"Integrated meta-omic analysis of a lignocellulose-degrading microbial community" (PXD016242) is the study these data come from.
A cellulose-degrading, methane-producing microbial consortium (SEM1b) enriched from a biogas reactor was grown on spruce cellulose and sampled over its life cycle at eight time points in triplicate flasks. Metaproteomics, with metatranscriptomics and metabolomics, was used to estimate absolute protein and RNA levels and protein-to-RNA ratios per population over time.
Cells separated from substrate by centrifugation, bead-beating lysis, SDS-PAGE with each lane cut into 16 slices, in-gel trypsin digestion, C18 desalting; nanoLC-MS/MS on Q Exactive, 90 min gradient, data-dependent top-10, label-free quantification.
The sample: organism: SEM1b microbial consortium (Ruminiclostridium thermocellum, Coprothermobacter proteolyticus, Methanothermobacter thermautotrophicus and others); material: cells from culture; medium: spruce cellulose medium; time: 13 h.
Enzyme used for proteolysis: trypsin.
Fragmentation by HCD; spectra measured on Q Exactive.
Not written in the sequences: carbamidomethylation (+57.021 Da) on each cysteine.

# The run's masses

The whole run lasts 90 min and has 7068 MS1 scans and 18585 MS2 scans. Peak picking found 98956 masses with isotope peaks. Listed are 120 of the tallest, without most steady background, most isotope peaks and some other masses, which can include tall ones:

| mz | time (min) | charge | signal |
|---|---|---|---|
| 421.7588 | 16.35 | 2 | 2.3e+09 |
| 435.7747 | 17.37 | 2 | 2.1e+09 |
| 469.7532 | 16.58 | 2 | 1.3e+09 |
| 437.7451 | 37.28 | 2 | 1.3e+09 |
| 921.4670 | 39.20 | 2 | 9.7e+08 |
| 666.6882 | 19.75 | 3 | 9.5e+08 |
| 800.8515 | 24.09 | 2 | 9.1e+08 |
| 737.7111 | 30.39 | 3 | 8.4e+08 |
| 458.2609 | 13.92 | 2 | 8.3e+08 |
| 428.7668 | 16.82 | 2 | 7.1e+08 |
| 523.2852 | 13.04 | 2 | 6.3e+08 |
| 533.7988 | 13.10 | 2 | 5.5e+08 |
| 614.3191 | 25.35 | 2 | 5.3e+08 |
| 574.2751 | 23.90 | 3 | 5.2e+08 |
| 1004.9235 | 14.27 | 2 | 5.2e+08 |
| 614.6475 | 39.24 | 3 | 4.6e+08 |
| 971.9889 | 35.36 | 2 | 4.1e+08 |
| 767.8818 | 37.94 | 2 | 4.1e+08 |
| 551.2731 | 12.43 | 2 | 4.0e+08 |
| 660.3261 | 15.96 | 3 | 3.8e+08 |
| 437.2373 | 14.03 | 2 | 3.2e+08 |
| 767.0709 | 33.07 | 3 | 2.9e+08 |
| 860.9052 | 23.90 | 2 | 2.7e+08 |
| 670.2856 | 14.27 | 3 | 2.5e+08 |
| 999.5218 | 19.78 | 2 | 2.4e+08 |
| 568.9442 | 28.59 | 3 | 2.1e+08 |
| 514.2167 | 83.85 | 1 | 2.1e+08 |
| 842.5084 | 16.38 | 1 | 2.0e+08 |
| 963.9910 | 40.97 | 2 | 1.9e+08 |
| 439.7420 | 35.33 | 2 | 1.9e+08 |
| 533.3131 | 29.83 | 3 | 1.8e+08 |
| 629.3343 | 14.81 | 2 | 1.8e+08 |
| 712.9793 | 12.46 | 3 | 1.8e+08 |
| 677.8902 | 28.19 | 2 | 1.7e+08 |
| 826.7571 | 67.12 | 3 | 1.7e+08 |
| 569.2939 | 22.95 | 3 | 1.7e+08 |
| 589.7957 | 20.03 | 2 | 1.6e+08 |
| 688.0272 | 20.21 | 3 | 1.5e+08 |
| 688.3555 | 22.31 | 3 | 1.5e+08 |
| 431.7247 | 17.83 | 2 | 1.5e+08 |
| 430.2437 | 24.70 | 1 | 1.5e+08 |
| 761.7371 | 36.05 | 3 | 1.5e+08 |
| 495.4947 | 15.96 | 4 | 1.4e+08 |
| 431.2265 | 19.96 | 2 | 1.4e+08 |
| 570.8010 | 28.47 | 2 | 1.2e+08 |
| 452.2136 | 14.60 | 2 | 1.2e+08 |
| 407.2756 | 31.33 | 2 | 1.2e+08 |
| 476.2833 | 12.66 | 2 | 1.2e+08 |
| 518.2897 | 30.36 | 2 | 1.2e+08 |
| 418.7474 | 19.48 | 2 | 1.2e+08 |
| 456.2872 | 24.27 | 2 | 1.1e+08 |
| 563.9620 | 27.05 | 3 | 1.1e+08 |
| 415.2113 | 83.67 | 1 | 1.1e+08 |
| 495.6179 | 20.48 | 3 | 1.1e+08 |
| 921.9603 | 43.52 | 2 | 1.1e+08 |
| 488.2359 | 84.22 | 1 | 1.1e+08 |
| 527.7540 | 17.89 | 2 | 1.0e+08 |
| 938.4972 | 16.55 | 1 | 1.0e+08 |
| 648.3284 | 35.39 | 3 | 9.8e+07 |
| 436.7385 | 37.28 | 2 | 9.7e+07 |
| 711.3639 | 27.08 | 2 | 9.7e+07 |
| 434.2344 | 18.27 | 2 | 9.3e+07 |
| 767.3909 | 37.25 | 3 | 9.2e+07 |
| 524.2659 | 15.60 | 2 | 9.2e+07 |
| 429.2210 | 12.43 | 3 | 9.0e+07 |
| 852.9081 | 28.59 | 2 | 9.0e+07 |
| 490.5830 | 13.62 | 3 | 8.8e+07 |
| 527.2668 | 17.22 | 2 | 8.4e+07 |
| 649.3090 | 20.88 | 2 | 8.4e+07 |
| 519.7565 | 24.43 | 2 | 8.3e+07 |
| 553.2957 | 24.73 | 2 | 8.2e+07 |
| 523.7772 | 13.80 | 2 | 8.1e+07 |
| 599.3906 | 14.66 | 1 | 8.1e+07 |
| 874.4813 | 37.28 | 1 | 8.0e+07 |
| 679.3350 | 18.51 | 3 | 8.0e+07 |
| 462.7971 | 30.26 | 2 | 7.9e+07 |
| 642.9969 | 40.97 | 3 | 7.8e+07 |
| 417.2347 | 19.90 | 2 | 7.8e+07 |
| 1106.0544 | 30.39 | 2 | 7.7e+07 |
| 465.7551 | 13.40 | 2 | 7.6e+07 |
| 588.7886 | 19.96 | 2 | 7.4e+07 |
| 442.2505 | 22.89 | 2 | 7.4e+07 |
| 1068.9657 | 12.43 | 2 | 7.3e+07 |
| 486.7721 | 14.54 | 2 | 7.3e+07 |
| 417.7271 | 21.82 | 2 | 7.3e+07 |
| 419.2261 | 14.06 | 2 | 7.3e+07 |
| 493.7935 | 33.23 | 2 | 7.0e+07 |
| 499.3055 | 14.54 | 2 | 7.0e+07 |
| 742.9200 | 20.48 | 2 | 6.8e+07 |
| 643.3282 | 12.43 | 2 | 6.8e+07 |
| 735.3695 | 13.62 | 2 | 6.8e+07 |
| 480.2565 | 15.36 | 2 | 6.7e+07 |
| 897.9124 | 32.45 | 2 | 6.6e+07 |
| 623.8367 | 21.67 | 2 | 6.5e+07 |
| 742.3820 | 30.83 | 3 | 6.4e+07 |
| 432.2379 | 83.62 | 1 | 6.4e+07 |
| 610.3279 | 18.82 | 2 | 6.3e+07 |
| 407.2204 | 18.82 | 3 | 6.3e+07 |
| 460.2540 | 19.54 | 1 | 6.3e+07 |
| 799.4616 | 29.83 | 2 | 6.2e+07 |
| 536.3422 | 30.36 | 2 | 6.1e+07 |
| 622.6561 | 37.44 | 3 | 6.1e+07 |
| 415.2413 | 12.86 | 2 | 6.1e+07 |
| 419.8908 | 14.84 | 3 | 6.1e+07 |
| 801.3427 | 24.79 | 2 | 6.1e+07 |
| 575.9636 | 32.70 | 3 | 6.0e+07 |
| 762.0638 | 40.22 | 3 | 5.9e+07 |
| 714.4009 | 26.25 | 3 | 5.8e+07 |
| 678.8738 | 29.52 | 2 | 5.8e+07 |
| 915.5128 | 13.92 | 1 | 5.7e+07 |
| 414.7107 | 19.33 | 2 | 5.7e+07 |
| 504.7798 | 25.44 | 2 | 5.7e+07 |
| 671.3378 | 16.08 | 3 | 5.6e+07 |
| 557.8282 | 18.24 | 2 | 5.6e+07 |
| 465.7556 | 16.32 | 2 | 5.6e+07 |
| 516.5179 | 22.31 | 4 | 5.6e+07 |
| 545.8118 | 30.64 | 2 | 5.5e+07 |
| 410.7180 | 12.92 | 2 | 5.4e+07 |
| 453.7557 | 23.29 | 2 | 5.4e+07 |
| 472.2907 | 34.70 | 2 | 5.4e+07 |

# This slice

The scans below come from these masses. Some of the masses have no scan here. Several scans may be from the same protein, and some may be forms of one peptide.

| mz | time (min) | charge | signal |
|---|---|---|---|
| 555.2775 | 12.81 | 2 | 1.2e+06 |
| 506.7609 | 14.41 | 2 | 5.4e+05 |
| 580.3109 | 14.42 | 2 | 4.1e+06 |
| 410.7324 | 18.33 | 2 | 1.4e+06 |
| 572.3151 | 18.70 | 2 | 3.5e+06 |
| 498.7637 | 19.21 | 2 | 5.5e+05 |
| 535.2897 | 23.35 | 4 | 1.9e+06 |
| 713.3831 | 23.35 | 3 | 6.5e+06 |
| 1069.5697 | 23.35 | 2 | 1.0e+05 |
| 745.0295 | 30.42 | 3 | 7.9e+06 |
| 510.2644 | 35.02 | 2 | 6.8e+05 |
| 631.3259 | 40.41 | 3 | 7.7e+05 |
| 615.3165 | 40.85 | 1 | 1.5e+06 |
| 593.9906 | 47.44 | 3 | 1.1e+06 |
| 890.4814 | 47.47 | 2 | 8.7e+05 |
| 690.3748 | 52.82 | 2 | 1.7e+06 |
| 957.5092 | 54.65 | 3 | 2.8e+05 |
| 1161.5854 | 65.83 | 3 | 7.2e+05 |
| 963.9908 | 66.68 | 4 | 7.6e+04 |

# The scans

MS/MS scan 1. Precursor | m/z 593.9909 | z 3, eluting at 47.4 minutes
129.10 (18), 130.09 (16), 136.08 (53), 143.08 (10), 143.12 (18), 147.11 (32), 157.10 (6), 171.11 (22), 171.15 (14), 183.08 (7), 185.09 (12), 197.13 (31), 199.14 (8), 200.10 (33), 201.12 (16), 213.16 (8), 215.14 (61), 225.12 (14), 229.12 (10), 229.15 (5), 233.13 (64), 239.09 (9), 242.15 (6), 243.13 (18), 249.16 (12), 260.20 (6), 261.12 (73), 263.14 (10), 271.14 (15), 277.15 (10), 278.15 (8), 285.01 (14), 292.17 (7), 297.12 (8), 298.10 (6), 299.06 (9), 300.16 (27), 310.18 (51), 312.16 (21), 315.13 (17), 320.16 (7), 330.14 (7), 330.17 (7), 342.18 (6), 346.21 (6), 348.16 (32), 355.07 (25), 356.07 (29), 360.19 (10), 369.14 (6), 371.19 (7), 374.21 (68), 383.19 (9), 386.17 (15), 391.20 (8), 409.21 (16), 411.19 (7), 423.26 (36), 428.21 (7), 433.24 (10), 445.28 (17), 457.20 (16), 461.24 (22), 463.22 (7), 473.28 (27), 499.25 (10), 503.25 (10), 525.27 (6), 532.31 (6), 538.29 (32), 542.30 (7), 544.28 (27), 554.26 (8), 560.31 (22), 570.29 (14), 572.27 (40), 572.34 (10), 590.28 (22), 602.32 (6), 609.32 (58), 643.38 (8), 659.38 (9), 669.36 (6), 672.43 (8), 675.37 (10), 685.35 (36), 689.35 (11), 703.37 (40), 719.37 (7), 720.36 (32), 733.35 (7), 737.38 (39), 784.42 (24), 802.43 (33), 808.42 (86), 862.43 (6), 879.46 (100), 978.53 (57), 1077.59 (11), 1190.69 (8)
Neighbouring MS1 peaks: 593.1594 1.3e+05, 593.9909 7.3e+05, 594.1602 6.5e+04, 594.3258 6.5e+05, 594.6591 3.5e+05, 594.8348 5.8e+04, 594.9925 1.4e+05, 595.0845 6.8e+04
Call: ELSPYLVVAAQADLYK (prob. 99%)
Source protein: Trk system potassium uptake protein TrkA (trkA, B5Y9D8, Coprothermobacter proteolyticus)
Fragment ions:
147.11  y1
310.18  y2
423.26  y3
538.29  y4
609.32  y5
737.38  y6
808.42  y7
879.46  y8
978.53  y9
1077.59  y10
1190.69  y11
243.13  b2
330.17  b3
590.28  b5
703.37  b6
802.43  b7
129.10  y1-H2O
130.09  y1-NH3
292.17  y2-H2O
719.37  y6-H2O
720.36  y6-NH3
360.19  y6-H2O++
862.43  y8-NH3
225.12  b2-H2O
312.16  b3-H2O
409.21  b4-H2O
572.27  b5-H2O
685.35  b6-H2O
784.42  b7-H2O
215.14  a2
675.37  a6
143.08  internal AA
143.12  internal VA-CO
157.10  internal SP-CO
171.11  internal VA
171.15  internal VV-CO
185.09  internal SP
199.14  internal VV
200.10  internal AQ
201.12  internal LS
213.16  internal LV
229.12  internal DL
233.13  internal PY-CO
242.15  internal VAA
249.16  internal YL-CO
261.12  internal PY
271.14  internal AAQ
277.15  internal YL
300.16  internal ADL
315.13  internal QAD
330.14  internal SPY-H2O
342.18  internal AAQA
348.16  internal SPY
374.21  internal PYL
386.17  internal AQAD
428.21  internal QADL
461.24  internal LSPY
463.22  internal ADLY
473.28  internal PYLV
643.38  internal PYLVVA
136.08  imm. Y

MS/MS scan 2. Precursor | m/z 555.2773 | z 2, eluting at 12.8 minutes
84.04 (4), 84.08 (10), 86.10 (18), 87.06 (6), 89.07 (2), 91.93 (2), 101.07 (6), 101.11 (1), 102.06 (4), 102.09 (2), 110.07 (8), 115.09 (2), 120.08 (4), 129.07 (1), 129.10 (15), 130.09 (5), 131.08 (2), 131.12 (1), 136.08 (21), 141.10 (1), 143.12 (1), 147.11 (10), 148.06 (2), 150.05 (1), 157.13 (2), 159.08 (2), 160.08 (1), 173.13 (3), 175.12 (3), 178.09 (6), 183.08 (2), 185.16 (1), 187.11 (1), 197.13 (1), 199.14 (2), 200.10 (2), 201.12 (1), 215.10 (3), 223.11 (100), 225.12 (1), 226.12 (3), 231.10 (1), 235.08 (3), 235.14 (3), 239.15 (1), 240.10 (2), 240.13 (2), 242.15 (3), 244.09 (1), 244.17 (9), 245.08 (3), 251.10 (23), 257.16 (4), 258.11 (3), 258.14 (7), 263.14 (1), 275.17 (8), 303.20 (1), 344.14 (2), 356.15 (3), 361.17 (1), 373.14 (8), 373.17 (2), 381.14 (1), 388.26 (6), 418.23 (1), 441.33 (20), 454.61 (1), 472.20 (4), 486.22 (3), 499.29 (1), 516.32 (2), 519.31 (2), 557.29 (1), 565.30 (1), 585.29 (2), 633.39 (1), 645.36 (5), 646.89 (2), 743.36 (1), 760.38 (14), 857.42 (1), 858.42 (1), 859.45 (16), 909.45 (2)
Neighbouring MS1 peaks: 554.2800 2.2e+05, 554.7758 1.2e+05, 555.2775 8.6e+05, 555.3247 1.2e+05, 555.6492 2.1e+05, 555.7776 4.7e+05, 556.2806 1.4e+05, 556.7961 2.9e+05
Call: SYVDEQIQK (prob. 99%)
Source protein: Uncharacterized protein (Cst_c25110, L7VV50, Thermoclostridium stercorarium)
Fragment ions:
147.11  y1
275.17  y2
388.26  y3
516.32  y4
645.36  y5
760.38  y6
859.45  y7
251.10  b2
129.10  y1-H2O
130.09  y1-NH3
257.16  y2-H2O
258.14  y2-NH3
499.29  y4-NH3
743.36  y6-NH3
223.11  a2
187.11  internal VD-CO
215.10  internal VD
235.14  internal YV-CO
240.10  internal EQ-H2O
242.15  internal QI
245.08  internal DE
258.11  internal EQ
263.14  internal YV
344.14  internal VDE
373.14  internal DEQ
472.20  internal VDEQ
486.22  internal DEQI
84.04  imm. E-H2O
84.08  imm. K-NH3
86.10  imm. L/I
101.07  imm. Q
101.11  imm. K
102.06  imm. E
136.08  imm. Y

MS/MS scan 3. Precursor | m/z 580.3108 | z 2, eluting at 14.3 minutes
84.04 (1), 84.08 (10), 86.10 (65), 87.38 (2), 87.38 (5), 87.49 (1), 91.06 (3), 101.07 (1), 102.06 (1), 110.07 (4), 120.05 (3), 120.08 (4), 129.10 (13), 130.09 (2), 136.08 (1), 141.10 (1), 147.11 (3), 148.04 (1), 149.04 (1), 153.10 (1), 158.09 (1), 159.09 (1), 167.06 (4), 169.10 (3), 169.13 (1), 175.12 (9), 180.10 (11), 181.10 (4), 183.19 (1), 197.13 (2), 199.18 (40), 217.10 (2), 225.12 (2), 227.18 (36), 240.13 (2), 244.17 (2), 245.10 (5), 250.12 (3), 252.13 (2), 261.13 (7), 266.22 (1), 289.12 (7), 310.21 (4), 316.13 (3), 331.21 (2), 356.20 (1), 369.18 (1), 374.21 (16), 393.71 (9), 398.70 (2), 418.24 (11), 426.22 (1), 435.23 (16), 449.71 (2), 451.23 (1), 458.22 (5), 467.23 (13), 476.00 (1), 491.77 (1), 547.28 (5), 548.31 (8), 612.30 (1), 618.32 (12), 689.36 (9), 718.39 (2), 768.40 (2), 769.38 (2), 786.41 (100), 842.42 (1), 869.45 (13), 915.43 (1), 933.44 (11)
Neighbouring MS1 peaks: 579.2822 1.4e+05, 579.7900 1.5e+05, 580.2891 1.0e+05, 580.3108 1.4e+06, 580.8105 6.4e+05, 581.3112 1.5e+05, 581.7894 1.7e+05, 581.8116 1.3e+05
Call: IIM[+15.9949]PAAESGVR (prob. 99%)
Source protein: Trk system potassium uptake protein TrkA (trkA, B5Y9D8, Coprothermobacter proteolyticus)
Fragment ions:
175.12  y1
331.21  y3
418.24  y4
547.28  y5
618.32  y6
689.36  y7
786.41  y8
393.71  y8++
933.44  y9
467.23  y9++
227.18  b2
374.21  b3
158.09  y1-NH3
768.40  y8-H2O
769.38  y8-NH3
869.45  y9-CH4SO
915.43  y9-H2O
435.23  y9-CH4SO++
458.22  y9-H2O++
310.21  b3-CH4SO
356.20  b3-H2O
199.18  a2
548.31  precursor-CH4SO++
141.10  internal PA-CO
169.10  internal PA
217.10  internal M[+15.9949]P-CO
240.13  internal PAA
245.10  internal M[+15.9949]P
261.13  internal IM[+15.9949]
316.13  internal M[+15.9949]PA
369.18  internal PAAE
84.04  imm. E-H2O
86.10  imm. L/I
102.06  imm. E

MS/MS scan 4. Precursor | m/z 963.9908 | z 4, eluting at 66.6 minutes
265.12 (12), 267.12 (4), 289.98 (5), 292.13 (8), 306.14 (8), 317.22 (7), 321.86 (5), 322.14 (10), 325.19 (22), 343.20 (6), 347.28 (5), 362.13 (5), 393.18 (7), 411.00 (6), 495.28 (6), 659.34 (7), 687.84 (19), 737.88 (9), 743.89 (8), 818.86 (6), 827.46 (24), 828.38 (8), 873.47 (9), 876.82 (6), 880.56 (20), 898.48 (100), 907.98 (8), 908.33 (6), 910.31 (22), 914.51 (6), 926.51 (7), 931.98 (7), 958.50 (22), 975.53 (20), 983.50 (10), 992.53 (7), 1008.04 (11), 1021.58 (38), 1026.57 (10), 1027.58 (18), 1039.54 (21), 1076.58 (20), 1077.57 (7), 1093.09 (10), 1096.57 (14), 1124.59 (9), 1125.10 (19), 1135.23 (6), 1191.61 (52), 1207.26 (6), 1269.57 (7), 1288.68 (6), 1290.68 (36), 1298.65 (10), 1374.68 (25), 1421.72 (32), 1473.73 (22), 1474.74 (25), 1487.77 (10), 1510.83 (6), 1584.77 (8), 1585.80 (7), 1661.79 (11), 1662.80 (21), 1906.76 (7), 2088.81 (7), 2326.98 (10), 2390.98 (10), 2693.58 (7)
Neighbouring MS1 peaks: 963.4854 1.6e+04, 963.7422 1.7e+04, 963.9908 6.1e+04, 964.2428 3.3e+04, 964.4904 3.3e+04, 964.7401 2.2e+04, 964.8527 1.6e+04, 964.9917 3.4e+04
Call: AAYQLLEGHIYDVMGIYTDLVM[+15.9949]AELKPPNSWIGK selected as M+1 (prob. 90%)
Source protein: Trk system potassium uptake protein TrkA (trkA, B5Y9D8, Coprothermobacter proteolyticus)
Fragment ions:
317.22  y3
898.48  y8
1026.57  y9
743.89  y13++
1039.54  y18++
1124.59  y20++
306.14  b3
983.50  b9
1096.57  b10
1374.68  b12
687.84  b12++
1473.73  b13
1661.79  b15
1027.58  y9 M+1
1125.10  y20++ M+1
1474.74  b13 M+1
1662.80  b15 M+1

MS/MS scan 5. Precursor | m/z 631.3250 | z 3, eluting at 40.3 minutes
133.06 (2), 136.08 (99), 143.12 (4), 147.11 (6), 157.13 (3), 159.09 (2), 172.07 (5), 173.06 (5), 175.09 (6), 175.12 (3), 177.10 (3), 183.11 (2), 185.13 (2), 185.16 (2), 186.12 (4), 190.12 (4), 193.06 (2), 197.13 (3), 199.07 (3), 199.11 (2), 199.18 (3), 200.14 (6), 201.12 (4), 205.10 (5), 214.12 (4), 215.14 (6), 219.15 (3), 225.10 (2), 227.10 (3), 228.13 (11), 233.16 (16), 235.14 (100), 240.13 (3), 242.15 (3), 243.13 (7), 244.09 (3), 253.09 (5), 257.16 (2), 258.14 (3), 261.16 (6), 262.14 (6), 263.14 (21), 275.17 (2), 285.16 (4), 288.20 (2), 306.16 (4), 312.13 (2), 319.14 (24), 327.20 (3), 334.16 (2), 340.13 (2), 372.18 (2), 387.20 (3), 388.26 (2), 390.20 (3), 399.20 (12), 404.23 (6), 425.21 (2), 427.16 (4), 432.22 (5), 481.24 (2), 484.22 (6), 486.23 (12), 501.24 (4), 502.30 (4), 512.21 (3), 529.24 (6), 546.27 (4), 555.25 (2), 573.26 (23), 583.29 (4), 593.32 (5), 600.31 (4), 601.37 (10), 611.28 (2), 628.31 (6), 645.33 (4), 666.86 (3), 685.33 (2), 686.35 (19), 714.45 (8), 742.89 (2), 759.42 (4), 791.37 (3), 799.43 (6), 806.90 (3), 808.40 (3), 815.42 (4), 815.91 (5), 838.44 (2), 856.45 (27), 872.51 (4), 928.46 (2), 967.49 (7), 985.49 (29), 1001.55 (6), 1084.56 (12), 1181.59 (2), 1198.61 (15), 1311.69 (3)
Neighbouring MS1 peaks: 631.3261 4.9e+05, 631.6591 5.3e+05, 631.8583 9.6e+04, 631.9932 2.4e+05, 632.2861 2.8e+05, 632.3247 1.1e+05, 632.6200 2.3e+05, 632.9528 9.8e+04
Call: YVFGNLNVEGLLSSHDK (prob. 99%)
Source protein: Zn-dependent hydrolases of the metallo-beta-lactamase superfamily (COPRO5265_1027, B5Y998, Coprothermobacter proteolyticus)
Fragment ions:
147.11  y1
262.14  y2
399.20  y3
486.23  y4
573.26  y5
686.35  y6
799.43  y7
856.45  y8
985.49  y9
1084.56  y10
1198.61  y11
1311.69  y12
815.42  y15++
263.14  b2
808.40  b7
815.91  b15++
555.25  y5-H2O
838.44  y8-H2O
967.49  y9-H2O
1181.59  y11-NH3
791.37  b7-NH3
806.90  b15-H2O++
235.14  a2
172.07  internal GN
177.10  internal FG-CO
183.11  internal LS-H2O
186.12  internal NV-CO
200.14  internal NL-CO
201.12  internal LS
205.10  internal FG
214.12  internal NV
225.10  internal SH
228.13  internal NL
253.09  internal HD
285.16  internal GNL
312.13  internal SSH
319.14  internal FGN
327.20  internal LNV
340.13  internal SHD
425.21  internal LSSH
427.16  internal SSHD
432.22  internal FGNL
136.08  imm. Y

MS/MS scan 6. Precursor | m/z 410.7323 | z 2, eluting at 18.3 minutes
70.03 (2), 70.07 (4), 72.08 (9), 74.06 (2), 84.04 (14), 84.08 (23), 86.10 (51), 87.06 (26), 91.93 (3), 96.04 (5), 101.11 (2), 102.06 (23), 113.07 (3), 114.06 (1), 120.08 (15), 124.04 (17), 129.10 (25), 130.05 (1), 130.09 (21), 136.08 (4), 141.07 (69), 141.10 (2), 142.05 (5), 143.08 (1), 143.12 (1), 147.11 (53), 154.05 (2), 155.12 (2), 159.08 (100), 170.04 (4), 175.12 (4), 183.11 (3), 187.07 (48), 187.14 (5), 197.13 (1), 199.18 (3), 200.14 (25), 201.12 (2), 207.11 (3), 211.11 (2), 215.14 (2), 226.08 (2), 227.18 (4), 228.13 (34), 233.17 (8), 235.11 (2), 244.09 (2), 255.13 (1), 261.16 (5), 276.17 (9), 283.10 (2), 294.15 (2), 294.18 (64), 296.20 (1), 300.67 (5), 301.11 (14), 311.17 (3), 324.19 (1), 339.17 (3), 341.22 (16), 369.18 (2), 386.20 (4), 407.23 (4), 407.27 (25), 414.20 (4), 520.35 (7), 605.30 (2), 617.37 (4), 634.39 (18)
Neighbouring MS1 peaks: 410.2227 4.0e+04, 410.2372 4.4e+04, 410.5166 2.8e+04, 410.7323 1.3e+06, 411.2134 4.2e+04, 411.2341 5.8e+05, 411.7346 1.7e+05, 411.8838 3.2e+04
Call: GENIIFK (prob. 85%)
Source protein: Zn-dependent hydrolases of the metallo-beta-lactamase superfamily (COPRO5265_1027, B5Y998, Coprothermobacter proteolyticus)
Fragment ions:
147.11  y1
294.18  y2
407.27  y3
520.35  y4
634.39  y5
187.07  b2
301.11  b3
414.20  b4
129.10  y1-H2O
130.09  y1-NH3
276.17  y2-H2O
617.37  y5-NH3
283.10  b3-H2O
159.08  a2
386.20  a4
199.18  internal II-CO
200.14  internal NI-CO
226.08  internal EN-H2O
227.18  internal II
228.13  internal NI
233.17  internal IF-CO
244.09  internal EN
261.16  internal IF
341.22  internal NII
84.04  imm. E-H2O
84.08  imm. K-NH3
86.10  imm. L/I
87.06  imm. N
101.11  imm. K
102.06  imm. E
120.08  imm. F

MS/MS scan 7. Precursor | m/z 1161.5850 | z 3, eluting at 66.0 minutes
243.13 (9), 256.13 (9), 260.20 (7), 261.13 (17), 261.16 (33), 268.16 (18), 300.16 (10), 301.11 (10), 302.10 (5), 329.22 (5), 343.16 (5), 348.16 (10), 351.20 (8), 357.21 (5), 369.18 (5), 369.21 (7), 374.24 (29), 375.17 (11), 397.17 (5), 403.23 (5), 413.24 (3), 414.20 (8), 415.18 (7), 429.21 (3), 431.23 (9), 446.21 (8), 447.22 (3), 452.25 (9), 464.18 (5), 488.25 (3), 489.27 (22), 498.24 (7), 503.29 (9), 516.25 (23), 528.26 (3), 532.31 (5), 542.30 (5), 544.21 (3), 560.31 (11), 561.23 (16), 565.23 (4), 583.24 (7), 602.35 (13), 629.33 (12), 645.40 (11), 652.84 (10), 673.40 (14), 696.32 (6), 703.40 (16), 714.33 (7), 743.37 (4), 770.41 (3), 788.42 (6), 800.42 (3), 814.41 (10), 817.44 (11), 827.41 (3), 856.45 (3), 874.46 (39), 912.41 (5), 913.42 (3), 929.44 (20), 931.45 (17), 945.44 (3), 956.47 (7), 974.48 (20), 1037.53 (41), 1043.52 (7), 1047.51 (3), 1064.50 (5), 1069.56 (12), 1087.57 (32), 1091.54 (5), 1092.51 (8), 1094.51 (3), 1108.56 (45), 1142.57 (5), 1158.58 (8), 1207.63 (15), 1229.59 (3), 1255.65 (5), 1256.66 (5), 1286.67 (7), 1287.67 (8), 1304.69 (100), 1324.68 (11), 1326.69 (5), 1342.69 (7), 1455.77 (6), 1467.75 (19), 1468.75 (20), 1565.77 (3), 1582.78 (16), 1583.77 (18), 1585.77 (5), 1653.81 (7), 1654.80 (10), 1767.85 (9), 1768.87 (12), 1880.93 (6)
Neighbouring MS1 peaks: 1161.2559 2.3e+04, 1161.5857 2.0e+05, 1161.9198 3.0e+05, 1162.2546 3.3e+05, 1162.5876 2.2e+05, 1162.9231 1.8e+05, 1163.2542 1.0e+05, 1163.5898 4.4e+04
Call: no peptide assigned

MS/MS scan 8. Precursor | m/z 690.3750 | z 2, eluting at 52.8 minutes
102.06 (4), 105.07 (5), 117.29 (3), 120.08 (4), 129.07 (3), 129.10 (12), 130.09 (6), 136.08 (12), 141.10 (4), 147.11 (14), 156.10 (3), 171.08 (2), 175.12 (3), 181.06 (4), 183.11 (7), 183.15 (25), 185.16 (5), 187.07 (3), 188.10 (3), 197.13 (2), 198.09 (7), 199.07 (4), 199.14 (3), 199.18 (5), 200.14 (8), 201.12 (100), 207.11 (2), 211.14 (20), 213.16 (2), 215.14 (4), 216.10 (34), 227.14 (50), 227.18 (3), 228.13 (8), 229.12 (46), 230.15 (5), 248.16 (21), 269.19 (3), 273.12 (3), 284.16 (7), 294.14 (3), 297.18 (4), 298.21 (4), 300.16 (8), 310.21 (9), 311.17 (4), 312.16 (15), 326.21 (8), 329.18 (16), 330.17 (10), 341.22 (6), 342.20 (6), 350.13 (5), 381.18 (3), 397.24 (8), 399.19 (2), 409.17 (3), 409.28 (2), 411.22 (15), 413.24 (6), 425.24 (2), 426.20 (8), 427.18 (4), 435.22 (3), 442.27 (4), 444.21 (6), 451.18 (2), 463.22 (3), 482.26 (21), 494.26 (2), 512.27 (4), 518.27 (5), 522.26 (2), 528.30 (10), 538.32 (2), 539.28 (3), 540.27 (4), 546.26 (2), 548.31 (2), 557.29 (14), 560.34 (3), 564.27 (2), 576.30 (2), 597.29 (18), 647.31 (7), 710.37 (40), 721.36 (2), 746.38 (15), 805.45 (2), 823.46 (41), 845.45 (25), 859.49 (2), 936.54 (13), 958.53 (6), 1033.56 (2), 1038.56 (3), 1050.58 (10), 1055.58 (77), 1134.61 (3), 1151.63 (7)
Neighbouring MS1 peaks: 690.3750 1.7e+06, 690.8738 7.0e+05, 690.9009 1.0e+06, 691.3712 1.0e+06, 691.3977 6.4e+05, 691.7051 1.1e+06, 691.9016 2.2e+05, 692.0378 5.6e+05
Call: DLTNLIIDAYTK (prob. 99%)
Source protein: Uncharacterized protein (Cst_c25110, L7VV50, Thermoclostridium stercorarium)
Fragment ions:
147.11  y1
248.16  y2
411.22  y3
482.26  y4
597.29  y5
710.37  y6
823.46  y7
936.54  y8
1050.58  y9
1151.63  y10
229.12  b2
330.17  b3
444.21  b4
557.29  b5
129.10  y1-H2O
130.09  y1-NH3
230.15  y2-H2O
805.45  y7-H2O
1033.56  y9-NH3
1134.61  y10-NH3
312.16  b3-H2O
426.20  b4-H2O
427.18  b4-NH3
539.28  b5-H2O
540.27  b5-NH3
201.12  a2
187.07  internal DA
188.10  internal TN-CO
197.13  internal LT-H2O
198.09  internal TN-H2O
199.18  internal LI-CO
200.14  internal NL-CO
215.14  internal LT
216.10  internal TN
227.18  internal LI
228.13  internal NL
300.16  internal IDA
311.17  internal LTN-H2O
329.18  internal LTN
341.22  internal NLI
342.20  internal IID
350.13  internal DAY
413.24  internal IIDA
442.27  internal LTNL
451.18  internal DAYT
463.22  internal IDAY
136.08  imm. Y

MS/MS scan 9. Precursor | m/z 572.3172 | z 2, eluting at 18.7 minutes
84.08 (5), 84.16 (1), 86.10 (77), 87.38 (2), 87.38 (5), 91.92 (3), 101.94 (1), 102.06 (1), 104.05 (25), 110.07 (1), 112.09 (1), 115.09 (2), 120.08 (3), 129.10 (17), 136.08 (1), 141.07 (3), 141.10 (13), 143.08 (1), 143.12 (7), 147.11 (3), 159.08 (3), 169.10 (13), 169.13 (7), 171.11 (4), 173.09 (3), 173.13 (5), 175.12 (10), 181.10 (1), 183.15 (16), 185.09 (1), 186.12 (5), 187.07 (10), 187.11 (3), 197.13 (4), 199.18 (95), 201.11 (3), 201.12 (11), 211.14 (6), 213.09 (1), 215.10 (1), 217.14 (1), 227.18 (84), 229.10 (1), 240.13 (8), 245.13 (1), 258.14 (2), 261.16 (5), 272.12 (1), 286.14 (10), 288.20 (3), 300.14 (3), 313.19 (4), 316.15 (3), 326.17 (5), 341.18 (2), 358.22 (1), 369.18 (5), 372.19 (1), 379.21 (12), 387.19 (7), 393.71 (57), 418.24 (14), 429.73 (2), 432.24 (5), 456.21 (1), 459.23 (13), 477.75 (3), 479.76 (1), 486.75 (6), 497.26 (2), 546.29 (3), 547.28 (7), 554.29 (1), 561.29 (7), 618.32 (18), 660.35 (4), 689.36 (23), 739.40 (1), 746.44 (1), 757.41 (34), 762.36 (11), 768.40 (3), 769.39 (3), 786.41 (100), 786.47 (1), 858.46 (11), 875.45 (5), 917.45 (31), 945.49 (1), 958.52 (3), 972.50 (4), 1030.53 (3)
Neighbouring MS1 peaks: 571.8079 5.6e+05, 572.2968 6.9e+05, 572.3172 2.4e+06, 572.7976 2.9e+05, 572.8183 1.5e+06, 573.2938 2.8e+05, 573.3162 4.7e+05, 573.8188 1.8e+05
Relative to scan 3, the neutral mass is about 15.99 Da lighter. The peaks in common include that scan's b2, y1, y4, y5, y6, y7, y8 and y8++. Shifted by that mass, divided by the ion's charge: scan 3's b3 to 358.22, y9 to 917.45, y9++ to 459.23.
Call: IIMPAAESGVR (prob. 90%)
Source protein: Trk system potassium uptake protein TrkA (trkA, B5Y9D8, Coprothermobacter proteolyticus)
Fragment ions:
175.12  y1
418.24  y4
547.28  y5
618.32  y6
689.36  y7
786.41  y8
393.71  y8++
917.45  y9
459.23  y9++
1030.53  y10
227.18  b2
358.22  b3
768.40  y8-H2O
769.39  y8-NH3
199.18  a2
115.09  internal AA-CO
141.10  internal PA-CO
143.08  internal AA
169.10  internal PA
201.11  internal MP-CO
217.14  internal IM-CO
229.10  internal MP
240.13  internal PAA
245.13  internal IM
272.12  internal AAE
300.14  internal MPA
369.18  internal PAAE
456.21  internal PAAES
86.10  imm. L/I
102.06  imm. E
104.05  imm. M
112.09  imm. R-NH3
Probably mixed in: AVPLTDEEIR [z=2] - b2 171.11, y2 288.20, y4 546.29, y6 762.36, y7 875.45, y8 972.50

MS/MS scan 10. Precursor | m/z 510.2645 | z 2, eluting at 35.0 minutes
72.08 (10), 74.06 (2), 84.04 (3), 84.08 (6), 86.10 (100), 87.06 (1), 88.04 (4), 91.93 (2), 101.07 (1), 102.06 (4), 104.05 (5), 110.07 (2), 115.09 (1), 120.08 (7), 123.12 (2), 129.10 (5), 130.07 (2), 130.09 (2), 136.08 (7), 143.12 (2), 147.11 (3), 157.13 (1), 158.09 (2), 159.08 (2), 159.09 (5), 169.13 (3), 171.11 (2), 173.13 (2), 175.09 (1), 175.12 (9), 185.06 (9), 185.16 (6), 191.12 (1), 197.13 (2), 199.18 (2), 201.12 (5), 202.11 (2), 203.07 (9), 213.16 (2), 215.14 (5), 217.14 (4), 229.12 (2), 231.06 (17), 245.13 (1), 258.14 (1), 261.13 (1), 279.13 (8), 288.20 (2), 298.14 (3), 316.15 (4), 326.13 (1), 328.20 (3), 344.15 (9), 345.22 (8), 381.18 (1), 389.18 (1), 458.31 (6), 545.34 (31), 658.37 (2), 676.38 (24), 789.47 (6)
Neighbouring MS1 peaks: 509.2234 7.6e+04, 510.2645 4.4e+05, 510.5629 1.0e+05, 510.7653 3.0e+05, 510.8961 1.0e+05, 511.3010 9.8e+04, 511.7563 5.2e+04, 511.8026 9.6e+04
Call: DDLMSLGIR (prob. 99%)
Source protein: Trk system potassium uptake protein TrkA (trkA, B5Y9D8, Coprothermobacter proteolyticus)
Fragment ions:
175.12  y1
288.20  y2
345.22  y3
458.31  y4
545.34  y5
676.38  y6
789.47  y7
231.06  b2
344.15  b3
158.09  y1-NH3
328.20  y3-NH3
658.37  y6-H2O
326.13  b3-H2O
88.04  a1
203.07  a2
316.15  a3
143.12  internal LG-CO
171.11  internal LG
173.13  internal SL-CO
201.12  internal SL
217.14  internal LM-CO
229.12  internal DL
245.13  internal LM
258.14  internal SLG
389.18  internal MSLG
86.10  imm. L/I
104.05  imm. M

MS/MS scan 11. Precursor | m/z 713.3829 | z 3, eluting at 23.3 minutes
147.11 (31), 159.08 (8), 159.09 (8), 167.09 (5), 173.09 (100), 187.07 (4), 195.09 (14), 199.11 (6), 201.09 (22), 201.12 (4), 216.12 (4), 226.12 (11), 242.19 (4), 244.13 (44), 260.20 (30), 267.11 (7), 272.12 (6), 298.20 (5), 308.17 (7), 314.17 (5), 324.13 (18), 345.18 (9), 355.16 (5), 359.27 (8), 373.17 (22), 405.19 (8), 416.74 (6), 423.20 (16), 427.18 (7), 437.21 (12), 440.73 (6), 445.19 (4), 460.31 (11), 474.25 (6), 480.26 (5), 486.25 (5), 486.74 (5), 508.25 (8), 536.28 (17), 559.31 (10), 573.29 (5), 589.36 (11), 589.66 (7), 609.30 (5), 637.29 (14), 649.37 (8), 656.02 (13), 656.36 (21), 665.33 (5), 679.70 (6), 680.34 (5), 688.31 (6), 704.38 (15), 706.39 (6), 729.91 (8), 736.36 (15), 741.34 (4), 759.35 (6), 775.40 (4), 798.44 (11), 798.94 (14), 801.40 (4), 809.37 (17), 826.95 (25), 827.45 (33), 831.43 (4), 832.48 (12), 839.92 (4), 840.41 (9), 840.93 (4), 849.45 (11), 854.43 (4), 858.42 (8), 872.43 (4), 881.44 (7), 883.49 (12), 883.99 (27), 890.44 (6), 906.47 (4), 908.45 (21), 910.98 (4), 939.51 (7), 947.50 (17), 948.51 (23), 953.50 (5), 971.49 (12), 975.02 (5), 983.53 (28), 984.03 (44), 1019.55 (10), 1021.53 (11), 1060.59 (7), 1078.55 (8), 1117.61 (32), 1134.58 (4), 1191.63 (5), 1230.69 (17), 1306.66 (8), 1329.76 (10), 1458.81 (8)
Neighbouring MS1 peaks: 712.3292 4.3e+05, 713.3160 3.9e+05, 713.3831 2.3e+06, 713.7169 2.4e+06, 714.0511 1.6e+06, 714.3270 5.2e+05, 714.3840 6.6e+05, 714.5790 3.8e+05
Call: TAAELGHEVIGLDKDETVIK (prob. 99%)
Source protein: Trk system potassium uptake protein TrkA (trkA, B5Y9D8, Coprothermobacter proteolyticus)
Fragment ions:
147.11  y1
260.20  y2
359.27  y3
460.31  y4
589.36  y5
704.38  y6
832.48  y7
416.74  y7++
947.50  y8
474.25  y8++
1060.59  y9
1117.61  y10
559.31  y10++
1230.69  y11
1329.76  y12
1458.81  y13
729.91  y13++
798.44  y14++
826.95  y15++
883.49  y16++
983.53  y18++
656.02  y18+++
679.70  y19+++
173.09  b2
244.13  b3
373.17  b4
486.25  b5
680.34  b7
809.37  b8
405.19  b8++
908.45  b9
1021.53  b10
1078.55  b11
1191.63  b12
1306.66  b13
775.40  b15++
839.92  b16++
890.44  b17++
242.19  y2-H2O
939.51  y17-NH3++
975.02  y18-NH3++
226.12  b3-H2O
355.16  b4-H2O
881.44  b17-H2O++
345.18  a4
167.09  internal GH-CO
195.09  internal GH
201.09  internal AE
201.12  internal TV
267.11  internal HE
272.12  internal AAE
308.17  internal LGH
314.17  internal AEL
324.13  internal GHE
423.20  internal GHEV
437.21  internal ELGH
445.19  internal DETV
656.36  y18+++ M+1
798.94  y14++ M+1
827.45  y15++ M+1
984.03  y18++ M+1

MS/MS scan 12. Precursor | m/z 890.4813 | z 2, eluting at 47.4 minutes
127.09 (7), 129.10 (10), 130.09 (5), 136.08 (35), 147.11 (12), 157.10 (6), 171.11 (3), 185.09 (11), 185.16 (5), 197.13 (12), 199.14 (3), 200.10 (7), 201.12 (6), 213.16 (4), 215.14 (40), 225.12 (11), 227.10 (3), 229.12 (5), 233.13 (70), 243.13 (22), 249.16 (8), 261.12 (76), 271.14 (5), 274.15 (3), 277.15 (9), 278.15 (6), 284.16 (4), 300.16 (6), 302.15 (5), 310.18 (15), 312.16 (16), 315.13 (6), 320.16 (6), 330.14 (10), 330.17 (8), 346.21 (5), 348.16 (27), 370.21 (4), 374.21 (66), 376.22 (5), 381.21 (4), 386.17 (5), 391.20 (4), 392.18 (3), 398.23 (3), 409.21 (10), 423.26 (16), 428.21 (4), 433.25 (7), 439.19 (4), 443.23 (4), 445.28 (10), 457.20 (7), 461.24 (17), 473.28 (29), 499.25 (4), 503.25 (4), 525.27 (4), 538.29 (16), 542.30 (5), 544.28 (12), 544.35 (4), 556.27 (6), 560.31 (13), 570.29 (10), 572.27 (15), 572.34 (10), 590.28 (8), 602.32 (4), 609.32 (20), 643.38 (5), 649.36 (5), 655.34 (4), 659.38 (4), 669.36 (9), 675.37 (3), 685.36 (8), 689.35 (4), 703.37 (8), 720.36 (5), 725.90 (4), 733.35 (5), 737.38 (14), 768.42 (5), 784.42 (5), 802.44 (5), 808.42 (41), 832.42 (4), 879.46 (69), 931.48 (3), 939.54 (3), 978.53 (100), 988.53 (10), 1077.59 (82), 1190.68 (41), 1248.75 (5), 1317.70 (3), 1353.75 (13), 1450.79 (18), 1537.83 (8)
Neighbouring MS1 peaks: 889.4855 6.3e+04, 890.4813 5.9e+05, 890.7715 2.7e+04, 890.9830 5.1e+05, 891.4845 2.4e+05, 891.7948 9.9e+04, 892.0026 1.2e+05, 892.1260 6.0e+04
Same neutral mass as scan 1, in a different charge state and at about the same time. The peaks in common include scan 1's y4, y5, y6, y7, y8, y9, y10 and y11.
Call: ELSPYLVVAAQADLYK (prob. 99%)
Source protein: Trk system potassium uptake protein TrkA (trkA, B5Y9D8, Coprothermobacter proteolyticus)
Fragment ions:
147.11  y1
310.18  y2
423.26  y3
538.29  y4
609.32  y5
737.38  y6
808.42  y7
879.46  y8
978.53  y9
1077.59  y10
1190.68  y11
1353.75  y12
1450.79  y13
725.90  y13++
1537.83  y14
243.13  b2
330.17  b3
590.28  b5
703.37  b6
802.44  b7
129.10  y1-H2O
130.09  y1-NH3
720.36  y6-NH3
225.12  b2-H2O
312.16  b3-H2O
409.21  b4-H2O
572.27  b5-H2O
685.36  b6-H2O
784.42  b7-H2O
215.14  a2
675.37  a6
157.10  internal SP-CO
171.11  internal VA
185.09  internal SP
185.16  internal LV-CO
199.14  internal VV
200.10  internal AQ
201.12  internal LS
213.16  internal LV
229.12  internal DL
233.13  internal PY-CO
249.16  internal YL-CO
261.12  internal PY
271.14  internal AAQ
277.15  internal YL
300.16  internal ADL
315.13  internal QAD
330.14  internal SPY-H2O
348.16  internal SPY
370.21  internal VAAQ
374.21  internal PYL
376.22  internal YLV
386.17  internal AQAD
392.18  internal DLY
428.21  internal QADL
461.24  internal LSPY
473.28  internal PYLV
572.34  internal PYLVV
643.38  internal PYLVVA
136.08  imm. Y

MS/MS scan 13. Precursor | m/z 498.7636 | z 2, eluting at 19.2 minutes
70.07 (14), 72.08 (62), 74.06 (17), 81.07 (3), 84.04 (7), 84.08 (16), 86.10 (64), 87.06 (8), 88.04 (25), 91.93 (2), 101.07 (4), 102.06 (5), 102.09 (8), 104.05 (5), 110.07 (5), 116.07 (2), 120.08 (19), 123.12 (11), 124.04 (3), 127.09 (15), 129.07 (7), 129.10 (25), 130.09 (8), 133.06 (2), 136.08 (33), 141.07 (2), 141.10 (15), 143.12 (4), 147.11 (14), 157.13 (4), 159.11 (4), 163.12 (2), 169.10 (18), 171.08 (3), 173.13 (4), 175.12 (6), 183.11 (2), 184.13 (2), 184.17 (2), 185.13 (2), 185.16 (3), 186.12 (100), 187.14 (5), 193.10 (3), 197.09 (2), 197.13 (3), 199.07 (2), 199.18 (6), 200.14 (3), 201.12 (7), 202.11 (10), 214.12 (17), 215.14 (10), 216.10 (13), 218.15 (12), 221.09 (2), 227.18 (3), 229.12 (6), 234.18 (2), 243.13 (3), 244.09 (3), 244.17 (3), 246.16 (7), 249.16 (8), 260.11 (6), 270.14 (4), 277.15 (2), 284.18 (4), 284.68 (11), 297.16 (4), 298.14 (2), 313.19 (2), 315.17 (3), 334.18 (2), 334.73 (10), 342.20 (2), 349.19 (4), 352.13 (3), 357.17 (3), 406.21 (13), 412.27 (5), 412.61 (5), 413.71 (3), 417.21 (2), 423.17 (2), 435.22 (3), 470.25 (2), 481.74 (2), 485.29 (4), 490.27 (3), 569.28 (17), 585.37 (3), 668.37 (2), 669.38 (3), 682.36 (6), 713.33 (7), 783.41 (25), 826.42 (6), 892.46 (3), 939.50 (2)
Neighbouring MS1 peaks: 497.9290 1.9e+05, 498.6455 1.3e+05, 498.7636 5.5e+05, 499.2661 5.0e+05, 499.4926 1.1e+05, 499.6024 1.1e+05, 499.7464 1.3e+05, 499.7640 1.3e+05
Call: NVTLYGMAK (prob. 99%)
Source protein: Arginine biosynthesis bifunctional protein ArgJ (argJ, L7VS47, Thermoclostridium stercorarium)
Fragment ions:
147.11  y1
218.15  y2
349.19  y3
406.21  y4
569.28  y5
682.36  y6
783.41  y7
214.12  b2
315.17  b3
129.10  y1-H2O
130.09  y1-NH3
200.14  y2-H2O
201.12  y2-NH3
197.09  b2-NH3
297.16  b3-H2O
298.14  b3-NH3
87.06  a1
186.12  a2
187.14  internal TL-CO
193.10  internal YG-CO
197.13  internal TL-H2O
215.14  internal TL
221.09  internal YG
249.16  internal LY-CO
277.15  internal LY
334.18  internal LYG
352.13  internal YGM
423.17  internal YGMA
435.22  internal TLYG
72.08  imm. V
74.06  imm. T
84.08  imm. K-NH3
86.10  imm. L/I
104.05  imm. M
136.08  imm. Y

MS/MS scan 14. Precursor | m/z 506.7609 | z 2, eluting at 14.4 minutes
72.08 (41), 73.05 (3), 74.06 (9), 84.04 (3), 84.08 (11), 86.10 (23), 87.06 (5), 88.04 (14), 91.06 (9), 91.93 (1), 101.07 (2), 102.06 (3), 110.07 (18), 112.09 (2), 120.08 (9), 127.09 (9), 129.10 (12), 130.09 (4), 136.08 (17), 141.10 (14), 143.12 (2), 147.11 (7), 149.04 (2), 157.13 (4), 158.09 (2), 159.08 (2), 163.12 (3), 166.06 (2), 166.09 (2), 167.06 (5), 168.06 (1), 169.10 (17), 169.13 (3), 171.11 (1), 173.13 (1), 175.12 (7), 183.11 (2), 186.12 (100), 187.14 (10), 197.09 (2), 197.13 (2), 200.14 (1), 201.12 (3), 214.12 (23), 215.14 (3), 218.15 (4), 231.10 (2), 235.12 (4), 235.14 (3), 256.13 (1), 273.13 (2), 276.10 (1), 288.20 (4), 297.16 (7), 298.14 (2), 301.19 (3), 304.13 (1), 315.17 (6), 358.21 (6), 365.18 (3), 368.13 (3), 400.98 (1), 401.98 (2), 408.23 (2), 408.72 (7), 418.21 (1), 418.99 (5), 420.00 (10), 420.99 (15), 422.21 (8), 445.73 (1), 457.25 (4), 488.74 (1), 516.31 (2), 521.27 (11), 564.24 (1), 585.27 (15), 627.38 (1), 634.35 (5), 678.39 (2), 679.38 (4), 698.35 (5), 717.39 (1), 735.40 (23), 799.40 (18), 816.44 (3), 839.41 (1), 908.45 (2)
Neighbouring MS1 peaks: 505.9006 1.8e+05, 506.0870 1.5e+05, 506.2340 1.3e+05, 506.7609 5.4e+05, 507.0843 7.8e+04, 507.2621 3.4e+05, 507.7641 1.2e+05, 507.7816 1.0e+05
Relative to scan 13, this peptide measures about 15.99 Da heavier. Shared peaks include that scan's b2, b3, y1 and y2. Shifted by that mass: scan 13's y3 to 365.18, y4 to 422.21, y5 to 585.27, y6 to 698.35, y7 to 799.40.
Call: NVTLYGM[+15.9949]AK (prob. 99%)
Source protein: Arginine biosynthesis bifunctional protein ArgJ (argJ, L7VS47, Thermoclostridium stercorarium)
Fragment ions:
147.11  y1
218.15  y2
365.18  y3
422.21  y4
585.27  y5
698.35  y6
799.40  y7
214.12  b2
315.17  b3
129.10  y1-H2O
130.09  y1-NH3
200.14  y2-H2O
201.12  y2-NH3
301.19  y3-CH4SO
358.21  y4-CH4SO
521.27  y5-CH4SO
634.35  y6-CH4SO
735.40  y7-CH4SO
197.09  b2-NH3
297.16  b3-H2O
298.14  b3-NH3
87.06  a1
186.12  a2
187.14  internal TL-CO
197.13  internal TL-H2O
215.14  internal TL
276.10  internal GM[+15.9949]A
368.13  internal YGM[+15.9949]
72.08  imm. V
74.06  imm. T
84.08  imm. K-NH3
86.10  imm. L/I
136.08  imm. Y

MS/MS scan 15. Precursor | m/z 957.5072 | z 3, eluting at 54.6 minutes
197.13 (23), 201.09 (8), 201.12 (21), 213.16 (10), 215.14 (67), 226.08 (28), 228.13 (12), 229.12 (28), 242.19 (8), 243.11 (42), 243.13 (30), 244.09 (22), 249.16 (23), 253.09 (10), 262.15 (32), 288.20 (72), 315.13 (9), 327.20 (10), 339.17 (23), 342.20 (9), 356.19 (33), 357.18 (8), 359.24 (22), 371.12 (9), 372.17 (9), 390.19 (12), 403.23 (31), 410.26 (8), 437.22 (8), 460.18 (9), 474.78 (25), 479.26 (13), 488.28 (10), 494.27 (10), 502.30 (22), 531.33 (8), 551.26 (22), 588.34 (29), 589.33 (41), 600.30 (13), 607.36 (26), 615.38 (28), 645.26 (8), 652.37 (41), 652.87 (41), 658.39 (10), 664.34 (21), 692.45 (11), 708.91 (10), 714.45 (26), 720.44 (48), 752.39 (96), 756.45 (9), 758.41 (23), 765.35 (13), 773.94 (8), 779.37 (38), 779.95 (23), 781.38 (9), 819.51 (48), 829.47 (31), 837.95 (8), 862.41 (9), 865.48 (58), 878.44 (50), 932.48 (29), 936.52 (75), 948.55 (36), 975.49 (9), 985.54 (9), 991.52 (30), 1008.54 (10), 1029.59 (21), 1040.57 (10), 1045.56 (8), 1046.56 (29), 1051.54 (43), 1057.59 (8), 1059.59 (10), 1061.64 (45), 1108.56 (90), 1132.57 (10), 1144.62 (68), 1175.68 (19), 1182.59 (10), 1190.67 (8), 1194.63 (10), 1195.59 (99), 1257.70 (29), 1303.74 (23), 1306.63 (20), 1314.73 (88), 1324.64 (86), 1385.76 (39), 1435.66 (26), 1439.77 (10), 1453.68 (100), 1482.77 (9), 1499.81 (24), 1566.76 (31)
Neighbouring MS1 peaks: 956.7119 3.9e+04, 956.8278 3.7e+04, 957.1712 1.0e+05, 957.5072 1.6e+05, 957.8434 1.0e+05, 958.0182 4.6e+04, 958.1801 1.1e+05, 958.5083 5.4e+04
Call: no peptide assigned

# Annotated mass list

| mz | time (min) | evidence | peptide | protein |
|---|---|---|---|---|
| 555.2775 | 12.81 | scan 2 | SYVDEQIQK | Uncharacterized protein (L7VV50) |
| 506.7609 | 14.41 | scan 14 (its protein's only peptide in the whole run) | NVTLYGM[+15.9949]AK | argJ (rests on one peptide) |
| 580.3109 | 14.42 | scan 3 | IIM[+15.9949]PAAESGVR | trkA |
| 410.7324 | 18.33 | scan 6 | GENIIFK | Zn-dependent hydrolases of the metallo-beta-lactamase superfamily (B5Y998) |
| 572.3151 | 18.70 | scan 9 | IIMPAAESGVR | trkA |
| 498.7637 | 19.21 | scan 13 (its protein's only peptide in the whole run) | NVTLYGMAK | argJ (rests on one peptide) |
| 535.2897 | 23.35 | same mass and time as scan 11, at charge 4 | TAAELGHEVIGLDKDETVIK | trkA |
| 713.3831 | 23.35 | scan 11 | TAAELGHEVIGLDKDETVIK | trkA |
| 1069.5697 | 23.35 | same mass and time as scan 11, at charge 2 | TAAELGHEVIGLDKDETVIK | trkA |
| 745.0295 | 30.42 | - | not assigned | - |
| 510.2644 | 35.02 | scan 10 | DDLMSLGIR | trkA |
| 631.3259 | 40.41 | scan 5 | YVFGNLNVEGLLSSHDK | Zn-dependent hydrolases of the metallo-beta-lactamase superfamily (B5Y998) |
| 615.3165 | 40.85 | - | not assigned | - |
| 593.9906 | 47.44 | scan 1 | ELSPYLVVAAQADLYK | trkA |
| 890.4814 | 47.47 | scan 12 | ELSPYLVVAAQADLYK | trkA |
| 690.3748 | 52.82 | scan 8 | DLTNLIIDAYTK | Uncharacterized protein (L7VV50) |
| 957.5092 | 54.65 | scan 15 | not assigned | - |
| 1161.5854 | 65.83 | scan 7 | not assigned | - |
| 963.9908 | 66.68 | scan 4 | AAYQLLEGHIYDVMGIYTDLVM[+15.9949]AELKPPNSWIGK selected as M+1 | trkA |

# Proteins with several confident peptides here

- Scans 1, 3, 4, 9, 10, 11 and 12: 5 peptides of Trk system potassium uptake protein TrkA (trkA, B5Y9D8, Coprothermobacter proteolyticus). These scans cover residues 21-56, 60-68 and 118-162 of its 218 residues.
- Scans 2 and 8: 2 peptides of Uncharacterized protein (Cst_c25110, L7VV50, Thermoclostridium stercorarium). These scans cover residues 42-50 and 84-95 of its 202 residues.
- Scans 5 and 6: 2 peptides of Zn-dependent hydrolases of the metallo-beta-lactamase superfamily (COPRO5265_1027, B5Y998, Coprothermobacter proteolyticus). These scans cover residues 73-89 and 96-102 of its 216 residues.